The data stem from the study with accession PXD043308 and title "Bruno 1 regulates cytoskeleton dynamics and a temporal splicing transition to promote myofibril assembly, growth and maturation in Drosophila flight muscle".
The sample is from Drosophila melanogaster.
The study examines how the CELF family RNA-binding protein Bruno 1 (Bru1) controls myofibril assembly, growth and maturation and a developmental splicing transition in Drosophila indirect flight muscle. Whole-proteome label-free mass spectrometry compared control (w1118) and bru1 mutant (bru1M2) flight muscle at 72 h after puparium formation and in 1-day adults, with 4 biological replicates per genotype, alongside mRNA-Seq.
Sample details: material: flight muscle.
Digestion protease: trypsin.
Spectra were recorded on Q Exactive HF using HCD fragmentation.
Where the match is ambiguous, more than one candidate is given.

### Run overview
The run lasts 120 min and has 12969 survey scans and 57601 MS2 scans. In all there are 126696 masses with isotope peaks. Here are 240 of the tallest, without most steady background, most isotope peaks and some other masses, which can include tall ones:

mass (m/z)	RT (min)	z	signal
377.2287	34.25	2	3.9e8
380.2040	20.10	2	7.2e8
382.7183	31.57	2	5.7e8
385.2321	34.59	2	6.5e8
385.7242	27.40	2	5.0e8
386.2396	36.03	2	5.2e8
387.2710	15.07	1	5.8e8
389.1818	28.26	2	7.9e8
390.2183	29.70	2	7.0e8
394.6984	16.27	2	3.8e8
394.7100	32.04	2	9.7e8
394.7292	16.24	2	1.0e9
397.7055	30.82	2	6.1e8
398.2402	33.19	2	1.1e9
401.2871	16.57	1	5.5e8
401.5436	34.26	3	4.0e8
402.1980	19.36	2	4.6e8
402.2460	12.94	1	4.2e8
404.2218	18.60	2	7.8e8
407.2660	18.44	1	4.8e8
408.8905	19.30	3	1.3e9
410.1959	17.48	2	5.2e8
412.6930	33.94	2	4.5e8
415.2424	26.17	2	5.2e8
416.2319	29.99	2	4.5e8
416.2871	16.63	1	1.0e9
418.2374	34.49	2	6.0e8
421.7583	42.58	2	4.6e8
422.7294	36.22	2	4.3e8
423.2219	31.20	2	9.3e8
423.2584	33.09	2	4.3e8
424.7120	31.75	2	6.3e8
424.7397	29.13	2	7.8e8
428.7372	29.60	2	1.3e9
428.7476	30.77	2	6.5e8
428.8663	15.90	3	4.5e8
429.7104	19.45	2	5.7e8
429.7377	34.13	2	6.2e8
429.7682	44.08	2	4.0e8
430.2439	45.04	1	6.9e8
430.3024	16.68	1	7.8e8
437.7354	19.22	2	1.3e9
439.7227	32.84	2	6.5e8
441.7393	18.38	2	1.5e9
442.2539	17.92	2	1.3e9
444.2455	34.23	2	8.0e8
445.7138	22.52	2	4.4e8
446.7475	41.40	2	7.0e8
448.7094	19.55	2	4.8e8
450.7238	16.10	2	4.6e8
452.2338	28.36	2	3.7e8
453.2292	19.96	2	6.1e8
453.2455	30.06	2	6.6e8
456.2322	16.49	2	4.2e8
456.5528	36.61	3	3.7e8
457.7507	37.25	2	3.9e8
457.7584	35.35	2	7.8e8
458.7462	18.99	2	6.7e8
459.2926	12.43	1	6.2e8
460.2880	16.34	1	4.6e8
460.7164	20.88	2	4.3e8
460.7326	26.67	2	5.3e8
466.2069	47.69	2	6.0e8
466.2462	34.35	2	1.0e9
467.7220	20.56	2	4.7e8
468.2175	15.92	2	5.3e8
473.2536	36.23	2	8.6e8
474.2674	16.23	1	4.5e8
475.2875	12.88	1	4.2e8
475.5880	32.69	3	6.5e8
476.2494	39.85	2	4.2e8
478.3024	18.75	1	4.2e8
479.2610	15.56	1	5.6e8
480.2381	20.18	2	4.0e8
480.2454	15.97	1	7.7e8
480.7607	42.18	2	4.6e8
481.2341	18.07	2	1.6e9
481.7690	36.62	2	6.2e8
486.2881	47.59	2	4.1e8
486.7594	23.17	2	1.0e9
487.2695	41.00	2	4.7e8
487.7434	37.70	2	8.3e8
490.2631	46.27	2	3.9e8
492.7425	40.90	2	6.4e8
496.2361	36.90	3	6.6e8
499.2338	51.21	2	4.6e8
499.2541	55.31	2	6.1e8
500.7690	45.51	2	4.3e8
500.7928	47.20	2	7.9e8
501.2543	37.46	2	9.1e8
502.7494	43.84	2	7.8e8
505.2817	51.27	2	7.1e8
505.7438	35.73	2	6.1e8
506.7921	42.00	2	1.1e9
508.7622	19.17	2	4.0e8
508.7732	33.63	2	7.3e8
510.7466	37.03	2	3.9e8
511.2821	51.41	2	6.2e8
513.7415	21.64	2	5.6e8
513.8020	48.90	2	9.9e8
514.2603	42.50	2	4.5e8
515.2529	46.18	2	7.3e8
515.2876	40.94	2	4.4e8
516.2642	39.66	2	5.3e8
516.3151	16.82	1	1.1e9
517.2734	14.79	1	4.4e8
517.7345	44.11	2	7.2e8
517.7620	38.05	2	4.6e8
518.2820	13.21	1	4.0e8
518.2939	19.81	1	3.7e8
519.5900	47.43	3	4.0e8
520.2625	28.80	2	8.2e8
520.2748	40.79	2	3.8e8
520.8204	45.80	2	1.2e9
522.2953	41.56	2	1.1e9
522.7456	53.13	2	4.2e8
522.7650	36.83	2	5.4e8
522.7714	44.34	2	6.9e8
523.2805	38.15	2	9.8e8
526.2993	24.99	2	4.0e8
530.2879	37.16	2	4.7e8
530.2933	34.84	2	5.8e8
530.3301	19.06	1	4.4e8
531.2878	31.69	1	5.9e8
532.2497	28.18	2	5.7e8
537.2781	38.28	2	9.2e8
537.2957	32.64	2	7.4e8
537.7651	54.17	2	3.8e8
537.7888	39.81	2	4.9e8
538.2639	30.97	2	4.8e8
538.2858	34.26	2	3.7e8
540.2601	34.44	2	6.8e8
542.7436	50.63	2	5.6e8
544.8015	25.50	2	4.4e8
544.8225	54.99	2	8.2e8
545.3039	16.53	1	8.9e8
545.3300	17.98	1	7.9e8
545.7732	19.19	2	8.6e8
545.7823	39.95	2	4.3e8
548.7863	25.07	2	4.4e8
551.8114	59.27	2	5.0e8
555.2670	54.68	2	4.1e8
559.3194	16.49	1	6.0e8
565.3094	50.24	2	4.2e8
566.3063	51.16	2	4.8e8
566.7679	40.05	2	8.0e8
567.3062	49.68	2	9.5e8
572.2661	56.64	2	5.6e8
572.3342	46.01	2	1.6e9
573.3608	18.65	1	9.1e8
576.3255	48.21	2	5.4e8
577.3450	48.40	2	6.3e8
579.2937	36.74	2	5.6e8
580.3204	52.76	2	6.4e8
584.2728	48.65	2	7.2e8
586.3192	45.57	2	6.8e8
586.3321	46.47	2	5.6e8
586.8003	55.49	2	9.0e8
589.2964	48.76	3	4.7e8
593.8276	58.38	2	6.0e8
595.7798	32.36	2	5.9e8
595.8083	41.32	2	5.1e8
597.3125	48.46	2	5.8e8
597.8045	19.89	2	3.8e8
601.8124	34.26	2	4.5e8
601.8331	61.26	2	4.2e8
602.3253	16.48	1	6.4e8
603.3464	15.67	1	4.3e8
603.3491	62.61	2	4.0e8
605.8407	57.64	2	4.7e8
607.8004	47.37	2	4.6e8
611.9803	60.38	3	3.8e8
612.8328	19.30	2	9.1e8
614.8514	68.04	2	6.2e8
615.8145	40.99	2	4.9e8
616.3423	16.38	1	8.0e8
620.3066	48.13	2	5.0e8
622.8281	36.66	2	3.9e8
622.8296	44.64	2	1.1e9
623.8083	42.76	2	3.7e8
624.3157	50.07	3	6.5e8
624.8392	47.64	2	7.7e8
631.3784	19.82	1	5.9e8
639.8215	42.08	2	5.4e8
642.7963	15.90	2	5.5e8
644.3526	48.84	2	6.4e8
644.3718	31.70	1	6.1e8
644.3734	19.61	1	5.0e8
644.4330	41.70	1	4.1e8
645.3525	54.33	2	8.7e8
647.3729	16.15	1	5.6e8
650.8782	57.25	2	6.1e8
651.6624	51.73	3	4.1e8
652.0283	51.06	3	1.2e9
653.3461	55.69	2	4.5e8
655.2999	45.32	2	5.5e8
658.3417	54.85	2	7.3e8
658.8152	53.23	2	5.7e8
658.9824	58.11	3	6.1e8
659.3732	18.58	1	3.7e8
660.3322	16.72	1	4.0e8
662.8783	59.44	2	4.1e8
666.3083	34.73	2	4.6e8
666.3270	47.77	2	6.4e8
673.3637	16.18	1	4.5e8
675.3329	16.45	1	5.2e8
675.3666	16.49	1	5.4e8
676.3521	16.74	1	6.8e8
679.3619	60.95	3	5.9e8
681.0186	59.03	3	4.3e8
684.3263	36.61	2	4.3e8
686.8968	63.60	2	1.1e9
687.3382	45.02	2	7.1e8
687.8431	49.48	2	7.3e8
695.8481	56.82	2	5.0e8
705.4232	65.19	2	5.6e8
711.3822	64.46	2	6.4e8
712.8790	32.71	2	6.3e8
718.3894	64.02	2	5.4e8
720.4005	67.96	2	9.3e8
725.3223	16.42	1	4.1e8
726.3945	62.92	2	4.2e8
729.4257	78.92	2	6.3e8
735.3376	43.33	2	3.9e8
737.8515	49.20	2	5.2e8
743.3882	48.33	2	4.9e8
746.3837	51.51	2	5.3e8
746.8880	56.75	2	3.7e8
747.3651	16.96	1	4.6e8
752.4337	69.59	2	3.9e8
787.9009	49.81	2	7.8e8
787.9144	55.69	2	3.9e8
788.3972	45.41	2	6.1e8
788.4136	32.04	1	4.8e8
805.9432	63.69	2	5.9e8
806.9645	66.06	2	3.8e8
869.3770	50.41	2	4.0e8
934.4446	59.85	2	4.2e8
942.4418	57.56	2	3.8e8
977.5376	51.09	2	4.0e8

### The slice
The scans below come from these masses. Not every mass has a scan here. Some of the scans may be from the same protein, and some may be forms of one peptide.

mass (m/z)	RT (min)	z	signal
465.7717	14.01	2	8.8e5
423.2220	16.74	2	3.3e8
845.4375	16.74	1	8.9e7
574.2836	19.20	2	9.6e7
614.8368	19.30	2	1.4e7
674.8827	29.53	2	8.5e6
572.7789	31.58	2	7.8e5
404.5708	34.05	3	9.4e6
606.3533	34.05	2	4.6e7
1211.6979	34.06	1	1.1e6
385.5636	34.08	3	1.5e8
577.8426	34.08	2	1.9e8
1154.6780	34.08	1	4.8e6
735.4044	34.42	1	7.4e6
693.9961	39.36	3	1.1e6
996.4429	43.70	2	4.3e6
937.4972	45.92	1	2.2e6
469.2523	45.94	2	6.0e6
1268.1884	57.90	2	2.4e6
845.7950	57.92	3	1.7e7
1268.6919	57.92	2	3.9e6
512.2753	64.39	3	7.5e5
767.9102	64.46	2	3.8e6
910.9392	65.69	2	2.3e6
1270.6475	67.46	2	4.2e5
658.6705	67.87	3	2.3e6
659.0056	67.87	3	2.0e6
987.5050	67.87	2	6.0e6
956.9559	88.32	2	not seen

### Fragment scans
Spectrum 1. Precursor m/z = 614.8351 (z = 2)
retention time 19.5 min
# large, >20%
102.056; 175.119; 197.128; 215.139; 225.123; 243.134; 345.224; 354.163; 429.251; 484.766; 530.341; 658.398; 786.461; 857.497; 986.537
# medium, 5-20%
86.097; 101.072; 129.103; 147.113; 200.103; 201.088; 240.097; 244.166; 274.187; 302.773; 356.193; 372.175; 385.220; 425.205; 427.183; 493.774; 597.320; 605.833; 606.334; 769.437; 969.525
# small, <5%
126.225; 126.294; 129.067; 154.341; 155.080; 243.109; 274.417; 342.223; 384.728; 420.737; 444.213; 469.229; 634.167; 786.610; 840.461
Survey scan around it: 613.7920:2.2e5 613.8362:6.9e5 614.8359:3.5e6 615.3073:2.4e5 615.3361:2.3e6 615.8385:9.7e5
Peptide: EIEAQQK(+57.02)AVR
Confidence: highly likely, 90%
Labelled peaks:
86.097	immonium L/I
101.072	immonium Q
102.056	a1
175.119	y1
200.103	int AQ
201.088	int EA
215.139	a2
225.123	b2-H2O
243.134	b2
274.187	y2
345.224	y3
354.163	b3-H2O
372.175	b3
385.220	y6-NH3++
420.737	y7-NH3++
425.205	b4-H2O
429.251	y7++
484.766	y8-H2O++
493.774	y8++
530.341	y4
605.833	parent-H2O++
606.334	parent-H2O++ M+1
658.398	y5
769.437	y6-NH3
786.461	y6
840.461	y7-NH3
857.497	y7
986.537	y8

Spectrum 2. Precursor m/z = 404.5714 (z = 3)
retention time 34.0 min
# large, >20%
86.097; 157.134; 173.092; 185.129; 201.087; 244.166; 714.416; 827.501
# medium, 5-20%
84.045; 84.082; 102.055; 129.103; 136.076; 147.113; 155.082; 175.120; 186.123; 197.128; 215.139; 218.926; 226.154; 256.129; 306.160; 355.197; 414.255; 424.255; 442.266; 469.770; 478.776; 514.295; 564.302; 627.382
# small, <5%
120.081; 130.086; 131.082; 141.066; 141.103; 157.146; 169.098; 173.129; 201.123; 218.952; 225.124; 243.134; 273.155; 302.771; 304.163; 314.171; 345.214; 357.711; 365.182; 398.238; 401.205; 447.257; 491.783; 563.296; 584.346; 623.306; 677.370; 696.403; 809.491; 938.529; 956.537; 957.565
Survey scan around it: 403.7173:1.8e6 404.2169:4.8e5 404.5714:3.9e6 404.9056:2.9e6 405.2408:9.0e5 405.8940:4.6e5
Peptide: ALAELSK(+57.02)PTPK
Confidence: highly likely, 90%
Labelled peaks:
84.045	immonium E-H2O
84.082	immonium K-NH3
86.097	immonium L/I
102.055	immonium E
129.103	y1-H2O
130.086	y1-NH3
147.113	y1
157.134	a2
173.092	int AE-CO
173.129	int LS-CO
185.129	b2
201.087	int AE
201.123	int LS
215.139	int EL-CO
225.124	int EL-H2O
226.154	y2-H2O
243.134	int EL
244.166	y2
273.155	int SK(+57.02)
314.171	int LAE
345.214	y3
357.711	y6++
401.205	int AELS
414.255	y7++
424.255	y4-H2O
442.266	y4
469.770	y8-H2O++
478.776	y8++
514.295	y9++
627.382	y5
696.403	y6-H2O
714.416	y6
809.491	y7-H2O
827.501	y7
938.529	y8-H2O
956.537	y8

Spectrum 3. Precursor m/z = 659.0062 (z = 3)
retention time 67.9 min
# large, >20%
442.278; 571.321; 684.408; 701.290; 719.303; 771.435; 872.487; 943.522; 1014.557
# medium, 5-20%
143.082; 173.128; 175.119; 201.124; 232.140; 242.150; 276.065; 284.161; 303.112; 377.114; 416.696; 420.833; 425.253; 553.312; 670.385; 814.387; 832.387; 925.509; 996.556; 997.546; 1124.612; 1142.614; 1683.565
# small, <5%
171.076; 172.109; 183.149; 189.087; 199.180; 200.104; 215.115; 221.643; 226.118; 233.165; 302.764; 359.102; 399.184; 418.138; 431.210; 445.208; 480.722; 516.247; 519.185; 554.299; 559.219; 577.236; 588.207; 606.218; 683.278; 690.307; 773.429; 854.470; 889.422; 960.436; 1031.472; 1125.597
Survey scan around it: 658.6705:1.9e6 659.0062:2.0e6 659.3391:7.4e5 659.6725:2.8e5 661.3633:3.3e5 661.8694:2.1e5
Peptide: AAC(+57.02)DTSLLQAATSLEPIGR isolated at M+1
Confidence: almost certain, 99%
Labelled peaks:
143.082	b2
171.076	int TS-H2O
172.109	int QA-CO
173.128	int SL-CO
175.119	y1
189.087	int TS
200.104	int QA
201.124	int SL
215.115	y2-NH3
221.643	y4++
232.140	y2
242.150	int LQ
276.065	int C(+57.02)D
303.112	b3
359.102	int C(+57.02)DT-H2O
377.114	int C(+57.02)DT
418.138	b4
425.253	y4-NH3
431.210	int TSLE
442.278	y4
519.185	b5
553.312	y5-H2O
554.299	y5-NH3
571.321	y5
588.207	b6-H2O
606.218	b6
684.408	y6
701.290	b7-H2O
719.303	b7
771.435	y7
832.387	b8
854.470	y8-H2O
872.487	y8
925.509	y9-H2O
943.522	y9
960.436	b9
996.556	y10-H2O
1014.557	y10
1031.472	b10
1124.612	y11-H2O
1125.597	y11-NH3
1142.614	y11

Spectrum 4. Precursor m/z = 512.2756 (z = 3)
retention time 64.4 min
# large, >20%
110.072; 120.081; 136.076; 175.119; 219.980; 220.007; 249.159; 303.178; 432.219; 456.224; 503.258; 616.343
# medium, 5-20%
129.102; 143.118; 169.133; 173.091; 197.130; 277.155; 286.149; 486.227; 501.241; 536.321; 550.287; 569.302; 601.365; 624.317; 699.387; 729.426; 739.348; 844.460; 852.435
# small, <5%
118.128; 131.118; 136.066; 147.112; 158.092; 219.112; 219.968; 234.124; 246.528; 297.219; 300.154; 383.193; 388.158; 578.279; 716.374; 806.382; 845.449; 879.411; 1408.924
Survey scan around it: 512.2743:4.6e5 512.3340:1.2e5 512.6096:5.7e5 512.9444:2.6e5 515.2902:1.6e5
Peptide: IYETALDLLAEQR
Confidence: almost certain, 99%
Labelled peaks:
136.076	immonium Y
158.092	y1-NH3
173.091	int TA
175.119	y1
249.159	a2
277.155	b2
286.149	y2-NH3
300.154	int ALD
303.178	y2
432.219	y3
486.227	y4-NH3
503.258	y4
550.287	a5
578.279	b5
616.343	y5
729.426	y6
806.382	b7
844.460	y7

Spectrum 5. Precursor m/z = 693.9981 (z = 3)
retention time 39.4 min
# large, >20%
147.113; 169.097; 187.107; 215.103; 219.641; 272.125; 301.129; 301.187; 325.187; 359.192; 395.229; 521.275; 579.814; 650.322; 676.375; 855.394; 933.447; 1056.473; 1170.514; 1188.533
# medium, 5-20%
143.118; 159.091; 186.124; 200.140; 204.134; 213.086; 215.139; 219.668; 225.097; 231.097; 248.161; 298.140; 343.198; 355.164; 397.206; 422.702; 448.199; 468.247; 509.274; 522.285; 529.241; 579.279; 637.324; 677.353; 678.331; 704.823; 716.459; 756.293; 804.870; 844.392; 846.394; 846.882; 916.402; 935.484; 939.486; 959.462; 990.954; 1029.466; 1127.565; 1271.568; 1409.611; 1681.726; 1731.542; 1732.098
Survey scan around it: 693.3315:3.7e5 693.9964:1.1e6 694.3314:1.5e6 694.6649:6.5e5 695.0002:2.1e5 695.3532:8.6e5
Peptide: VDGVTLSHTNPDGHEGYPGK
Confidence: almost certain, 99%
Labelled peaks:
147.113	y1
186.124	y2-H2O
187.107	a2
204.134	y2
213.086	int PD
215.103	b2
215.139	int TL
225.097	int SH
272.125	b3
301.187	y3
422.702	y8++
521.275	y5
650.322	y6
704.823	y13++
804.870	y15++
844.392	y8
846.394	y16-H2O++
846.882	y16-NH3++
855.394	y16++
933.447	y18++
990.954	y19++
1056.473	y10
1170.514	y11
1271.568	y12

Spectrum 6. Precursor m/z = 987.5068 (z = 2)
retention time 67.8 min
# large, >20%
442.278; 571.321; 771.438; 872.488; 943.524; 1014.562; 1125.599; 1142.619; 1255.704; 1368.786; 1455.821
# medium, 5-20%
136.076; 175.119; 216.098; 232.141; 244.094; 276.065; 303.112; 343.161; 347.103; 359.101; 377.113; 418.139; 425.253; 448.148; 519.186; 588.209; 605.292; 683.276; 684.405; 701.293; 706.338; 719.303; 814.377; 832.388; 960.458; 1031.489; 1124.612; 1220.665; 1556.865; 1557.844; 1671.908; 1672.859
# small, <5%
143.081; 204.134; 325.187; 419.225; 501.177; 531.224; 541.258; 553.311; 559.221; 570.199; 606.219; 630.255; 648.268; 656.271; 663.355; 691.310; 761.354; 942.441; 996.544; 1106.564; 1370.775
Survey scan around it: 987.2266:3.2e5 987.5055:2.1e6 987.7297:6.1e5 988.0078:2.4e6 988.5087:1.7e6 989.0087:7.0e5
Peptide: AAC(+57.02)DTSLLQAATSLEPIGR
Confidence: almost certain, 99%
Labelled peaks:
143.081	b2
175.119	y1
232.141	y2
276.065	int C(+57.02)D
303.112	b3
347.103	int AC(+57.02)D
359.101	int C(+57.02)DT-H2O
377.113	int C(+57.02)DT
418.139	b4
425.253	y4-NH3
442.278	y4
448.148	int AC(+57.02)DT
501.177	b5-H2O
519.186	b5
553.311	y5-H2O
571.321	y5
588.209	b6-H2O
606.219	b6
684.405	y6
691.310	a7
701.293	b7-H2O
719.303	b7
771.438	y7
814.377	b8-H2O
832.388	b8
872.488	y8
942.441	b9-H2O
943.524	y9
996.544	y10-H2O
1014.562	y10
1031.489	b10
1124.612	y11-H2O
1125.599	y11-NH3
1142.619	y11
1255.704	y12
1368.786	y13
1455.821	y14
1556.865	y15
1671.908	y16

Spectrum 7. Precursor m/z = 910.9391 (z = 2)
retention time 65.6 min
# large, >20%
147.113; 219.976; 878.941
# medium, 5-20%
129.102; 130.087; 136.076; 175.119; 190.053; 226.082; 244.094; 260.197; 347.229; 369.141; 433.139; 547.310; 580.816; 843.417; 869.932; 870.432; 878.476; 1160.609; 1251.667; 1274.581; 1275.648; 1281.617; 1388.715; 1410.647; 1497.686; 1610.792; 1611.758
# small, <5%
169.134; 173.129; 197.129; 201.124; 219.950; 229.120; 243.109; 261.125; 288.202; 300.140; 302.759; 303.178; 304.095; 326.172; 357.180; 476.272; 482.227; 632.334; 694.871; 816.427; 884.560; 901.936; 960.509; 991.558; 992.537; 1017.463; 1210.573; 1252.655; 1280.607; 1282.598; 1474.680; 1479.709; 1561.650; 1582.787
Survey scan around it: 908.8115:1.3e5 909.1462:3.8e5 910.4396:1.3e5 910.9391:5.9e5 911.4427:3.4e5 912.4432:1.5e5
Peptide: (+42.01)-M(+15.99)NELDSLRQEAESLK
Confidence: almost certain, 99%
Labelled peaks:
129.102	y1-H2O
130.087	y1-NH3
147.113	y1
190.053	b1
260.197	y2
304.095	b2
347.229	y3
357.180	int NEL
369.141	b3-CH4SO
433.139	b3
476.272	y4
482.227	b4-CH4SO
547.310	y5
580.816	y10++
694.871	y12++
816.427	y14++
878.941	parent-CH4SO++
901.936	parent-H2O++
960.509	y8
1017.463	b8
1210.573	b10-CH4SO
1274.581	b10
1275.648	y11
1410.647	b12-CH4SO
1497.686	b13-CH4SO

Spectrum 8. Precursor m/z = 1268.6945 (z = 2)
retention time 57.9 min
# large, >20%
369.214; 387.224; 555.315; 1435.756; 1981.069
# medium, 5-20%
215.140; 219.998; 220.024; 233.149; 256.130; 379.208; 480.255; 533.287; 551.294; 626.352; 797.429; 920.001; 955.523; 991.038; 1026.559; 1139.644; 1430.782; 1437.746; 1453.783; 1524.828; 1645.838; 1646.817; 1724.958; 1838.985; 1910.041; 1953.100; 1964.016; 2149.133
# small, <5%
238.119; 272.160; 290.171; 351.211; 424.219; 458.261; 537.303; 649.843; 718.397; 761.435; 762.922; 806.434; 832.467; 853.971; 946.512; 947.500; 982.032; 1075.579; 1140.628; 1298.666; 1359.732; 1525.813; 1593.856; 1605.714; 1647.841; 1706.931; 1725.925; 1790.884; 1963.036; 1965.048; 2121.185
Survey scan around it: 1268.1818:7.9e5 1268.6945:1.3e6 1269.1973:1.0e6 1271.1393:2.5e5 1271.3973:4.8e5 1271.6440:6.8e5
Peptide: GAIHTAPLAGHIQSVASINAAPAPGTL isolated at M+1
Confidence: almost certain, 99%
Labelled peaks:
215.140	y2-H2O
233.149	y2
238.119	int PGT-H2O
256.130	int PGT
272.160	y3-H2O
290.171	y3
369.214	y4-H2O
379.208	b4
387.224	y4
424.219	int PAPGT
458.261	y5
480.255	b5
533.287	b6-H2O
537.303	y6-H2O
551.294	b6
555.315	y6
626.352	y7
718.397	b15-H2O++
761.435	b8
762.922	b16++
797.429	b17-H2O++
806.434	b17++
832.467	b9
853.971	b18-H2O++
920.001	b19++
946.512	b20-H2O++
955.523	b20++
982.032	b21-H2O++
991.038	b21++
1026.559	b11
1139.644	b12
1453.783	b15
1524.828	b16
1593.856	b17-H2O
1706.931	b18-H2O
1724.958	b18
1838.985	b19
1910.041	b20
1963.036	b21-H2O
1964.016	b21-NH3
1981.069	b21
2149.133	b23

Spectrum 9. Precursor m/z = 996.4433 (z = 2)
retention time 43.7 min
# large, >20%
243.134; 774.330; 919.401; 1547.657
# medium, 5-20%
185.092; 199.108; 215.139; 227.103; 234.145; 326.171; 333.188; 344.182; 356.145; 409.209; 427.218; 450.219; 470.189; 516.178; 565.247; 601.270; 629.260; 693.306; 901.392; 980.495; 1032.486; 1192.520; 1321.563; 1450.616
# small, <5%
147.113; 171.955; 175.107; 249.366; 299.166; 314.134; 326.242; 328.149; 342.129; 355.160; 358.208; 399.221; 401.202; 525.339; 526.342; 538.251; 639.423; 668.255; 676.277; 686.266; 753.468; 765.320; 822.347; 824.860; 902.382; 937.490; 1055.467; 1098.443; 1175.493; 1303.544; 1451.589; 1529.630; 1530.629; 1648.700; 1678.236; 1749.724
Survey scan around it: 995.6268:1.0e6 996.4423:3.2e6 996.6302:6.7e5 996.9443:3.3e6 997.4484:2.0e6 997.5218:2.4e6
Peptide: LETTPEEC(+57.02)LPEQDSESK
Confidence: almost certain, 99%
Labelled peaks:
147.113	y1
199.108	int TP
215.139	a2
227.103	int PE
234.145	y2
243.134	b2
326.171	b3-H2O
328.149	int TPE
344.182	b3
355.160	int PEQ
356.145	int PEE
427.218	b4-H2O
450.219	y4
470.189	int PEQD
516.178	int PEEC(+57.02)
565.247	y5
629.260	int PEEC(+57.02)L
676.277	y6-NH3
686.266	int PEQDSE
693.306	y6
765.320	y13-H2O++
774.330	y13++
822.347	y7
824.860	y14++
901.392	y8-H2O
902.382	y8-NH3
919.401	y8
1032.486	y9
1055.467	b9-H2O
1175.493	y10-NH3
1192.520	y10
1303.544	y11-H2O
1321.563	y11
1529.630	y13-H2O
1530.629	y13-NH3
1547.657	y13
1648.700	y14

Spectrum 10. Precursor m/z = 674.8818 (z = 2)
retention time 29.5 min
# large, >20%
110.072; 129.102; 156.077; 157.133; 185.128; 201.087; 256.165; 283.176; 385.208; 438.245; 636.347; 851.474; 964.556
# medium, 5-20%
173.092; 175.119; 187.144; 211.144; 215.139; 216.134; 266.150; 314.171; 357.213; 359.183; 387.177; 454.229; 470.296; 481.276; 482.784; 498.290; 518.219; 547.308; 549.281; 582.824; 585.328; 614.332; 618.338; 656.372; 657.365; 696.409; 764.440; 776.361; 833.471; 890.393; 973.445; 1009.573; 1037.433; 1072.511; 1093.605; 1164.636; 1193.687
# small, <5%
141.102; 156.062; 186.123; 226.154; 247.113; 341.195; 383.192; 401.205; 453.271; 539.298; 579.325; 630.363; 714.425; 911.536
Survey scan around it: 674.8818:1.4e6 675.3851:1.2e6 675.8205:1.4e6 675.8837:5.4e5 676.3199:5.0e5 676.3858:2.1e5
Compared with scan 2, the neutral mass is about 137.06 Da heavier. Shared peaks include scan 2's b2. Moved by the same mass, divided by the ion's charge: that scan's y5 to 764.440 (y6 here), y6 to 851.474 (y7 here), y7 to 964.556 (y8 here), y7++ to 482.784 (y8++ here), y8 to 1093.605 (y9 here).
Peptide: ALAELSKPTPK(+57.02)H
Confidence: highly likely, 90%
Labelled peaks:
110.072	immonium H
156.077	y1
157.133	a2
173.092	int AE-CO
185.128	b2
201.087	int AE
216.134	int SK
226.154	int KP
256.165	b3
283.176	int PK(+57.02)
314.171	int LAE
341.195	y2
357.213	b7++
385.208	b4
401.205	int AELS
438.245	y3
470.296	a5
481.276	int PTPK(+57.02)
482.784	y8++
498.290	b5
539.298	y4
547.308	y9++
582.824	y10++
585.328	b6
618.338	y5-H2O
630.363	y11-H2O++
636.347	y5
764.440	y6
833.471	y7-H2O
851.474	y7
964.556	y8
1093.605	y9
1164.636	y10
1193.687	b11

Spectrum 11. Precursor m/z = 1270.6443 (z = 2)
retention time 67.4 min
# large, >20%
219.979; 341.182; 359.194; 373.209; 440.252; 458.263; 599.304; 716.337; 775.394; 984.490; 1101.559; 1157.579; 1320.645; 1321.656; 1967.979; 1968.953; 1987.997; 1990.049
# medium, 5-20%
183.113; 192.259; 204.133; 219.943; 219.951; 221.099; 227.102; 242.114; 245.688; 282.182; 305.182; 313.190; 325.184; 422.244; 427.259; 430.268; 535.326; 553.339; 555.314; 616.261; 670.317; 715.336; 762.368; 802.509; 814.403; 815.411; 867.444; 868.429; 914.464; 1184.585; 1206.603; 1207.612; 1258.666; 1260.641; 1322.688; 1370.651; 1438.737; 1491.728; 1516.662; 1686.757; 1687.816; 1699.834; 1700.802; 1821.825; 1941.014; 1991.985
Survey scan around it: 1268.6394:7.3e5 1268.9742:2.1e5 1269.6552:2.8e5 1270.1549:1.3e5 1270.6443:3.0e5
Peptide: none found

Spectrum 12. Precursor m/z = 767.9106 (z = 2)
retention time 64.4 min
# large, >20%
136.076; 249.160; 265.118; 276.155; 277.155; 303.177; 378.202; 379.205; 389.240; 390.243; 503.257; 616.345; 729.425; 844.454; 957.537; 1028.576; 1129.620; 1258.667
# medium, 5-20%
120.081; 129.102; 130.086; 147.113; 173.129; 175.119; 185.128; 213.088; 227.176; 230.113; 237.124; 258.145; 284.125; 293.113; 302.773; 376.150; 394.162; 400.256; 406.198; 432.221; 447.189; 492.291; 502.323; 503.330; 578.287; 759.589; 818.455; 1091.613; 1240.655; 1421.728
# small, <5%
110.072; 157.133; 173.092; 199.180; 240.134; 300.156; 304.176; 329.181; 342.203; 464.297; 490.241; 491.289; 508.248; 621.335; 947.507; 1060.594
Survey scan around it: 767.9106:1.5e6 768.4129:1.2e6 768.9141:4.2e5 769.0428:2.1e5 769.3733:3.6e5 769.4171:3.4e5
Same neutral mass as scan 4, at another charge and at about the same time. The peaks in common include that scan's b5, y1, y2, y3, y4, y5, y6 and y7.
Peptide: IYETALDLLAEQR
Confidence: almost certain, 99%
Labelled peaks:
136.076	immonium Y
157.133	int AL-CO
173.092	int TA
175.119	y1
185.128	int AL
199.180	int LL-CO
227.176	int LL
249.160	a2
265.118	int YE-CO
277.155	b2
293.113	int YE
300.156	int ALD
303.177	y2
342.203	int LDL
376.150	int YET-H2O
378.202	a3
394.162	int YET
406.198	b3
432.221	y3
503.257	y4
578.287	b5
616.345	y5
729.425	y6
844.454	y7
957.537	y8
1028.576	y9
1129.620	y10
1240.655	y11-H2O
1258.667	y11
1421.728	y12

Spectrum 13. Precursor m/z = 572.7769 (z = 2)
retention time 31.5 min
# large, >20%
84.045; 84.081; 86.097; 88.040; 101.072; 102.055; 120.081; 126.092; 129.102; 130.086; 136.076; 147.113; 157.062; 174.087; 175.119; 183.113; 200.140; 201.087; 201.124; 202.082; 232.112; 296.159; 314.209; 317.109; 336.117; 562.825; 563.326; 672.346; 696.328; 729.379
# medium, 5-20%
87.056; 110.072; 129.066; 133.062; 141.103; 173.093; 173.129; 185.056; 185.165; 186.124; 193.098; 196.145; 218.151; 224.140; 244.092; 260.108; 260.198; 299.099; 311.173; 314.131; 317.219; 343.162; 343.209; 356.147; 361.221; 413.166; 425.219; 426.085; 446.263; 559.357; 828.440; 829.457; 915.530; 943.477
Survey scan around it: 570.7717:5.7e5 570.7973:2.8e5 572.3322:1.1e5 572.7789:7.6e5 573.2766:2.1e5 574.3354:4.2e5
Peptide: NSDVGPEEVAK
Confidence: almost certain, 99%
Labelled peaks:
84.045	immonium E-H2O
84.081	immonium K-NH3
87.056	a1
88.040	immonium D
102.055	immonium E
129.102	y1-H2O
130.086	y1-NH3
147.113	y1
174.087	a2
185.056	b2-NH3
200.140	y2-H2O
201.124	y2-NH3
202.082	b2
218.151	y2
299.099	b3-H2O
317.109	b3
317.219	y3
356.147	int PEE
413.166	int GPEE
446.263	y4
729.379	y7
828.440	y8
943.477	y9

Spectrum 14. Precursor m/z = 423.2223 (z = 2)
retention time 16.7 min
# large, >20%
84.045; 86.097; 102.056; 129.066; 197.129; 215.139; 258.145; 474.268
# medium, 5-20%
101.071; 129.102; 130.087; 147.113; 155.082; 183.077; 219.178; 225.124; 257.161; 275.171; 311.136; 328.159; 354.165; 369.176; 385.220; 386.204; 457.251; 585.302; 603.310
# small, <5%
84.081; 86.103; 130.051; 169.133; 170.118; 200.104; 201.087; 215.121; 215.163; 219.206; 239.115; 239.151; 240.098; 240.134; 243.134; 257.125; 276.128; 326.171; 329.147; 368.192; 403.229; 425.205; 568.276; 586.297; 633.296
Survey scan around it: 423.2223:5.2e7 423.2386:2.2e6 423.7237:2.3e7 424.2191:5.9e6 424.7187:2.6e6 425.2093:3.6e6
Relative to scan 1, the neutral mass is about 383.23 Da lighter. The peaks in common include scan 1's b2. Moved by the same mass: scan 1's y4 to 147.113 (y1 here), y5 to 275.171 (y2 here), y6 to 403.229 (y3 here), y7 to 474.268 (y4 here), y8 to 603.310 (y5 here).
Peptide: EIEAQQK
Confidence: almost certain, 99%
Labelled peaks:
84.045	immonium E-H2O
84.081	immonium K-NH3
86.097	immonium L/I
101.071	immonium Q
102.056	a1
129.102	y1-H2O
130.087	y1-NH3
147.113	y1
183.077	int EA-H2O
200.104	int AQ
201.087	int EA
215.139	a2
225.124	b2-H2O
243.134	b2
257.125	int QQ
257.161	y2-H2O
258.145	y2-NH3
275.171	y2
311.136	int EAQ-H2O
328.159	int AQQ
329.147	int EAQ
354.165	b3-H2O
385.220	y3-H2O
386.204	y3-NH3
403.229	y3
425.205	b4-H2O
474.268	y4
585.302	y5-H2O
603.310	y5

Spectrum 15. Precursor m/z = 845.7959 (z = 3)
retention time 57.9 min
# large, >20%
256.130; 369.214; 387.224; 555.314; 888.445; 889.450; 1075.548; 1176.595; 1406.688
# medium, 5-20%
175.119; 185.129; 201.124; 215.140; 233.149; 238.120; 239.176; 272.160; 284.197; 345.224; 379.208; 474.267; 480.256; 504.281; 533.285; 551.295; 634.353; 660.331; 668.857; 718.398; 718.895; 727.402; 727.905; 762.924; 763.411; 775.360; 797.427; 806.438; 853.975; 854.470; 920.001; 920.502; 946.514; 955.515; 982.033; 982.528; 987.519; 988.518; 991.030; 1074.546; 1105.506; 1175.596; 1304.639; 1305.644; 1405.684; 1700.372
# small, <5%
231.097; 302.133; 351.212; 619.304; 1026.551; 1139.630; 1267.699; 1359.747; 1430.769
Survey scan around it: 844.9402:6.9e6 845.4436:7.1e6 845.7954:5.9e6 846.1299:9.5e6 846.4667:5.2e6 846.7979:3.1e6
Peptide: GAIHTAPLAGHIQSVASINAAPAPGTL
Confidence: almost certain, 99%
Labelled peaks:
185.129	int AI
201.124	int SI
215.140	y2-H2O
233.149	y2
238.120	int PGT-H2O
256.130	int PGT
272.160	y3-H2O
351.212	a4
369.214	y4-H2O
379.208	b4
387.224	y4
480.256	b5
533.285	b6-H2O
551.295	b6
555.314	y6
634.353	b13++
668.857	b14-H2O++
718.398	b15-H2O++
718.895	b15-NH3++
727.402	b15++
727.905	b15++ M+1
762.924	b16++
797.427	b17-H2O++
806.438	b17++
853.975	b18-H2O++
854.470	b18-NH3++
920.001	b19++
920.502	b19++ M+1
946.514	b20-H2O++
955.515	b20++
982.033	b21-H2O++
982.528	b21-NH3++
991.030	b21++
1026.551	b11
1139.630	b12
1267.699	b13

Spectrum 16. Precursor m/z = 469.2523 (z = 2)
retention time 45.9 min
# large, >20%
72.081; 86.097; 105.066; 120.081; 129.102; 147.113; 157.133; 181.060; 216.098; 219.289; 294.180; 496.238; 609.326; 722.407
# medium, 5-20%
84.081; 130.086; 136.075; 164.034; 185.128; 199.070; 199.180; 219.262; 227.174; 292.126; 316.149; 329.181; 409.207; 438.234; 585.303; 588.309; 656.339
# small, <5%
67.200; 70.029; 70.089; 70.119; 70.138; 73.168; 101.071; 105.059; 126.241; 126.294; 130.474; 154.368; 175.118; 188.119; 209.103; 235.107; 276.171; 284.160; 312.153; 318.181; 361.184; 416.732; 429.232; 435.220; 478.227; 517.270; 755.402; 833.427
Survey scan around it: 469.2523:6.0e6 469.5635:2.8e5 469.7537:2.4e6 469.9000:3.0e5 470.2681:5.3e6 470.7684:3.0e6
Peptide: SQLLSDFK
Confidence: almost certain, 99%
Labelled peaks:
84.081	immonium K-NH3
86.097	immonium L/I
101.071	immonium Q
120.081	immonium F
129.102	y1-H2O
130.086	y1-NH3
147.113	y1
199.070	b2-NH3
199.180	int LL-CO
216.098	b2
227.174	int LL
276.171	y2-H2O
294.180	y2
312.153	b3-NH3
316.149	int LSD
329.181	b3
409.207	y3
416.732	y7-H2O++
429.232	int LLSD
478.227	y4-H2O
496.238	y4
609.326	y5
722.407	y6

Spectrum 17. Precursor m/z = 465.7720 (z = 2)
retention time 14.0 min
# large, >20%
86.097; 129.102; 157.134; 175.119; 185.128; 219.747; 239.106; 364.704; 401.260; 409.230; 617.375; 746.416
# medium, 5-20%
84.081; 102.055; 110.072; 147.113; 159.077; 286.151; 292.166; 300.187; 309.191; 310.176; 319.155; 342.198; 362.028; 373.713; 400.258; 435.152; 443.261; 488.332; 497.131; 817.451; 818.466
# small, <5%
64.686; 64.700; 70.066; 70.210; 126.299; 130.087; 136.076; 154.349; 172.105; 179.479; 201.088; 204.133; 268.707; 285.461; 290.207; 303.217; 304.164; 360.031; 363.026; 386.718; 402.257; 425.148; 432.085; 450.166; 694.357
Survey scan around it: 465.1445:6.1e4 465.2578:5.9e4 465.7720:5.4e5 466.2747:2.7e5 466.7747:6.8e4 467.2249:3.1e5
Peptide: LAEEK(+57.02)KR
Confidence: more likely than not, 65%
Lower-ranked matches: LAEEKK(+57.02)R (less likely, 5%)
Too few site-determining ions to place the modification firmly.
Labelled peaks, taking the likeliest candidate:
84.081	immonium K-NH3
86.097	immonium L/I
102.055	immonium E
157.134	a2
175.119	y1
185.128	b2
201.088	int AE
300.187	y4-H2O++
303.217	y2
309.191	y4++
364.704	y5-H2O++
373.713	y5++
409.230	y6++
443.261	int EK(+57.02)K
488.332	y3
617.375	y4
746.416	y5
817.451	y6

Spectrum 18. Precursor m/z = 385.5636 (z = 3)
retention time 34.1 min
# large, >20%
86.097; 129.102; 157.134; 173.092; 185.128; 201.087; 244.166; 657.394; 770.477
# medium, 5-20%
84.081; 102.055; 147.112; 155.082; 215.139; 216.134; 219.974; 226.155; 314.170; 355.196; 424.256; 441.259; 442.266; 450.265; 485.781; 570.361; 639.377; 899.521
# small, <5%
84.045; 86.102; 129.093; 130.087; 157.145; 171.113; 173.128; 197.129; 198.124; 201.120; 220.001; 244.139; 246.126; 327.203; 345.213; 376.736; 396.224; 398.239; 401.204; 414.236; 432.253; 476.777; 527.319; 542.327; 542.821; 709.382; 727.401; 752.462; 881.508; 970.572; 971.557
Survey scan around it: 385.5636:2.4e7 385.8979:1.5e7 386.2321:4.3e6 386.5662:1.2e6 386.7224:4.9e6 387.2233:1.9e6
Against scan 2, the neutral mass is about 57.02 Da lighter. The peaks in common include that scan's b2, y1, y2, y3 and y4. Moved by the same mass, divided by the ion's charge: that scan's y5 to 570.361, y6 to 657.394, y7 to 770.477, y8 to 899.521, y8++ to 450.265.
Peptide: ALAELSKPTPK
Confidence: almost certain, 99%
Labelled peaks:
84.045	immonium E-H2O
84.081	immonium K-NH3
86.097	immonium L/I
102.055	immonium E
129.102	y1-H2O
130.087	y1-NH3
147.112	y1
157.134	a2
173.092	int AE-CO
185.128	b2
198.124	int SK-H2O
201.087	int AE
216.134	int SK
226.155	y2-H2O
244.166	y2
314.170	int LAE
327.203	y3-H2O
345.213	y3
376.736	y7-H2O++
401.204	int AELS
414.236	int SKPT
424.256	y4-H2O
441.259	y8-H2O++
442.266	y4
450.265	y8++
476.777	y9-H2O++
485.781	y9++
542.327	y10++
570.361	y5
639.377	y6-H2O
657.394	y6
752.462	y7-H2O
770.477	y7
881.508	y8-H2O
899.521	y8

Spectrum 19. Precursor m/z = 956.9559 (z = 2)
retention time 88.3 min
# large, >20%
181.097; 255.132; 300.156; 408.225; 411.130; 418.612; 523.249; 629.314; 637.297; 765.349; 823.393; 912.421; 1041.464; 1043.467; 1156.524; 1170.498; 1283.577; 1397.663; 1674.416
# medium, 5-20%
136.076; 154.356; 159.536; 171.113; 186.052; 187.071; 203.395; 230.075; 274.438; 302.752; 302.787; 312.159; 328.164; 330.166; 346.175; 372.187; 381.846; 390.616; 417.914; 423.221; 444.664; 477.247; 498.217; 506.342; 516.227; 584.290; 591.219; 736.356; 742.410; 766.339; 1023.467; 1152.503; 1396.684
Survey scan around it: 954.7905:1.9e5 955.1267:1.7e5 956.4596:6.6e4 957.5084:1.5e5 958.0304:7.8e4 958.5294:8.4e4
Peptide: DALTDLLEEFGANDGGFK isolated at M+1
Confidence: almost certain, 99%
Labelled peaks:
187.071	b2
230.075	int ND
300.156	b3
330.166	int LTD
408.225	y4
498.217	b5-H2O
516.227	b5
523.249	y5
629.314	b6
637.297	y6
742.410	b7
765.349	y8
912.421	y9
1023.467	y10-H2O
1041.464	y10
1152.503	y11-H2O
1170.498	y11
1283.577	y12
1396.684	y13

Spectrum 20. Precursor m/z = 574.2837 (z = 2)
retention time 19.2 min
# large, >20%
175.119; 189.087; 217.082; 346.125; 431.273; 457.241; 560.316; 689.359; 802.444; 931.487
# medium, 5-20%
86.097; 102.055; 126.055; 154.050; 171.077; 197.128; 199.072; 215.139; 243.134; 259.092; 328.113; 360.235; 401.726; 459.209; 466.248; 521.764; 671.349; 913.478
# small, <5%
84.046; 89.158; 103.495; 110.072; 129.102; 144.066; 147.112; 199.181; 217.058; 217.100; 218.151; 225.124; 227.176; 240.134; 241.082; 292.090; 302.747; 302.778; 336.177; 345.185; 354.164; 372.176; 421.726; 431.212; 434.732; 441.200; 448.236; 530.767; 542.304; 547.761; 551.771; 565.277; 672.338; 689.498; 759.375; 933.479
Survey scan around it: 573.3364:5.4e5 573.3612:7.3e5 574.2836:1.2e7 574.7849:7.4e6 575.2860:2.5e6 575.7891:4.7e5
Peptide: TDEIEEKQR
Confidence: more likely than not, 75%
Labelled peaks:
84.046	immonium E-H2O
86.097	immonium L/I
102.055	immonium E
175.119	y1
189.087	a2
199.072	b2-H2O
215.139	int EI-CO
217.082	b2
225.124	int EI-H2O
241.082	int EE-H2O
243.134	int EI
259.092	int EE
328.113	b3-H2O
336.177	y5-H2O++
345.185	y5++
346.125	b3
354.164	int EIE-H2O
372.176	int EIE
401.726	y6++
431.212	a4
431.273	y3
441.200	b4-H2O
457.241	y7-H2O++
459.209	b4
466.248	y7++
542.304	y4-H2O
560.316	y4
565.277	parent-H2O++
671.349	y5-H2O
672.338	y5-NH3
689.359	y5
802.444	y6
913.478	y7-H2O
931.487	y7

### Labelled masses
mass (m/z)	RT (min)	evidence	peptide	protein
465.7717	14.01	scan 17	LAEEK(+57.02)KR (uncertain)	ATPsynE, if the peptide is right
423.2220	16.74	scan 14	EIEAQQK	ATPsynE
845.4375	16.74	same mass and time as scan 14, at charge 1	EIEAQQK	ATPsynE
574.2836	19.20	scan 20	TDEIEEKQR (uncertain)	-
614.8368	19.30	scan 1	EIEAQQK(+57.02)AVR	ATPsynE
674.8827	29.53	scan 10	ALAELSKPTPK(+57.02)H	ATPsynE
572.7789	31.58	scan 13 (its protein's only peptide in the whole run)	NSDVGPEEVAK	hebe (rests on one peptide)
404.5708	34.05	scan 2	ALAELSK(+57.02)PTPK	ATPsynE
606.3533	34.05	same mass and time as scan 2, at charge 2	ALAELSK(+57.02)PTPK	ATPsynE
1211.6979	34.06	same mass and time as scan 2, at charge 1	ALAELSK(+57.02)PTPK	ATPsynE
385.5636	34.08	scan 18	ALAELSKPTPK	ATPsynE
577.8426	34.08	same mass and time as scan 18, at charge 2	ALAELSKPTPK	ATPsynE
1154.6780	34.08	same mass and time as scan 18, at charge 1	ALAELSKPTPK	ATPsynE
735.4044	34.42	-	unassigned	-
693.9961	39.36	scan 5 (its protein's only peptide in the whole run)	VDGVTLSHTNPDGHEGYPGK	Galactose mutarotase (C5WLR2) (rests on one peptide)
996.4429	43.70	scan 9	LETTPEEC(+57.02)LPEQDSESK	mRpS23
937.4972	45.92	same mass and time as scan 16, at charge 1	SQLLSDFK	mRpS23
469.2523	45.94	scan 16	SQLLSDFK	mRpS23
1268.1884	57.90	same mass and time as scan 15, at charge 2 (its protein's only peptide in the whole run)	GAIHTAPLAGHIQSVASINAAPAPGTL	Acp1 (rests on one peptide)
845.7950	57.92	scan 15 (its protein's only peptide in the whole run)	GAIHTAPLAGHIQSVASINAAPAPGTL	Acp1 (rests on one peptide)
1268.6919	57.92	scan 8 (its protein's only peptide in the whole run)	GAIHTAPLAGHIQSVASINAAPAPGTL isolated at M+1	Acp1 (rests on one peptide)
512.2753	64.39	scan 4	IYETALDLLAEQR	mRpS23
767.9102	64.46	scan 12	IYETALDLLAEQR	mRpS23
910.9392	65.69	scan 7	(+42.01)-M(+15.99)NELDSLRQEAESLK	Gbeta13F
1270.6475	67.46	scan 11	unassigned	-
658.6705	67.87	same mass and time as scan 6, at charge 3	AAC(+57.02)DTSLLQAATSLEPIGR	Gbeta13F
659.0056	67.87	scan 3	AAC(+57.02)DTSLLQAATSLEPIGR isolated at M+1	Gbeta13F
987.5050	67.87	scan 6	AAC(+57.02)DTSLLQAATSLEPIGR	Gbeta13F
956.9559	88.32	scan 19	DALTDLLEEFGANDGGFK isolated at M+1	Pur-alpha

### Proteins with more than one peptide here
- Scans 1, 2, 10, 14 and 18: 4 peptides of ATP synthase F(0) complex subunit e, mitochondrial (ATPsynE, O77134). These scans cover residues 43-52 and 70-81 of its 81 residues. Scan 17 may belong here too.
- Scans 3, 6 and 7: 2 peptides of Guanine nucleotide-binding protein subunit beta-1 (Gbeta13F, P26308). These scans cover residues 1-15 and 24-42 of its 340 residues.
- Scans 4, 9, 12 and 16: 3 peptides of Small ribosomal subunit protein mS23 (mRpS23, Q8IP62). These scans cover residues 113-125 and 130-154 of its 189 residues.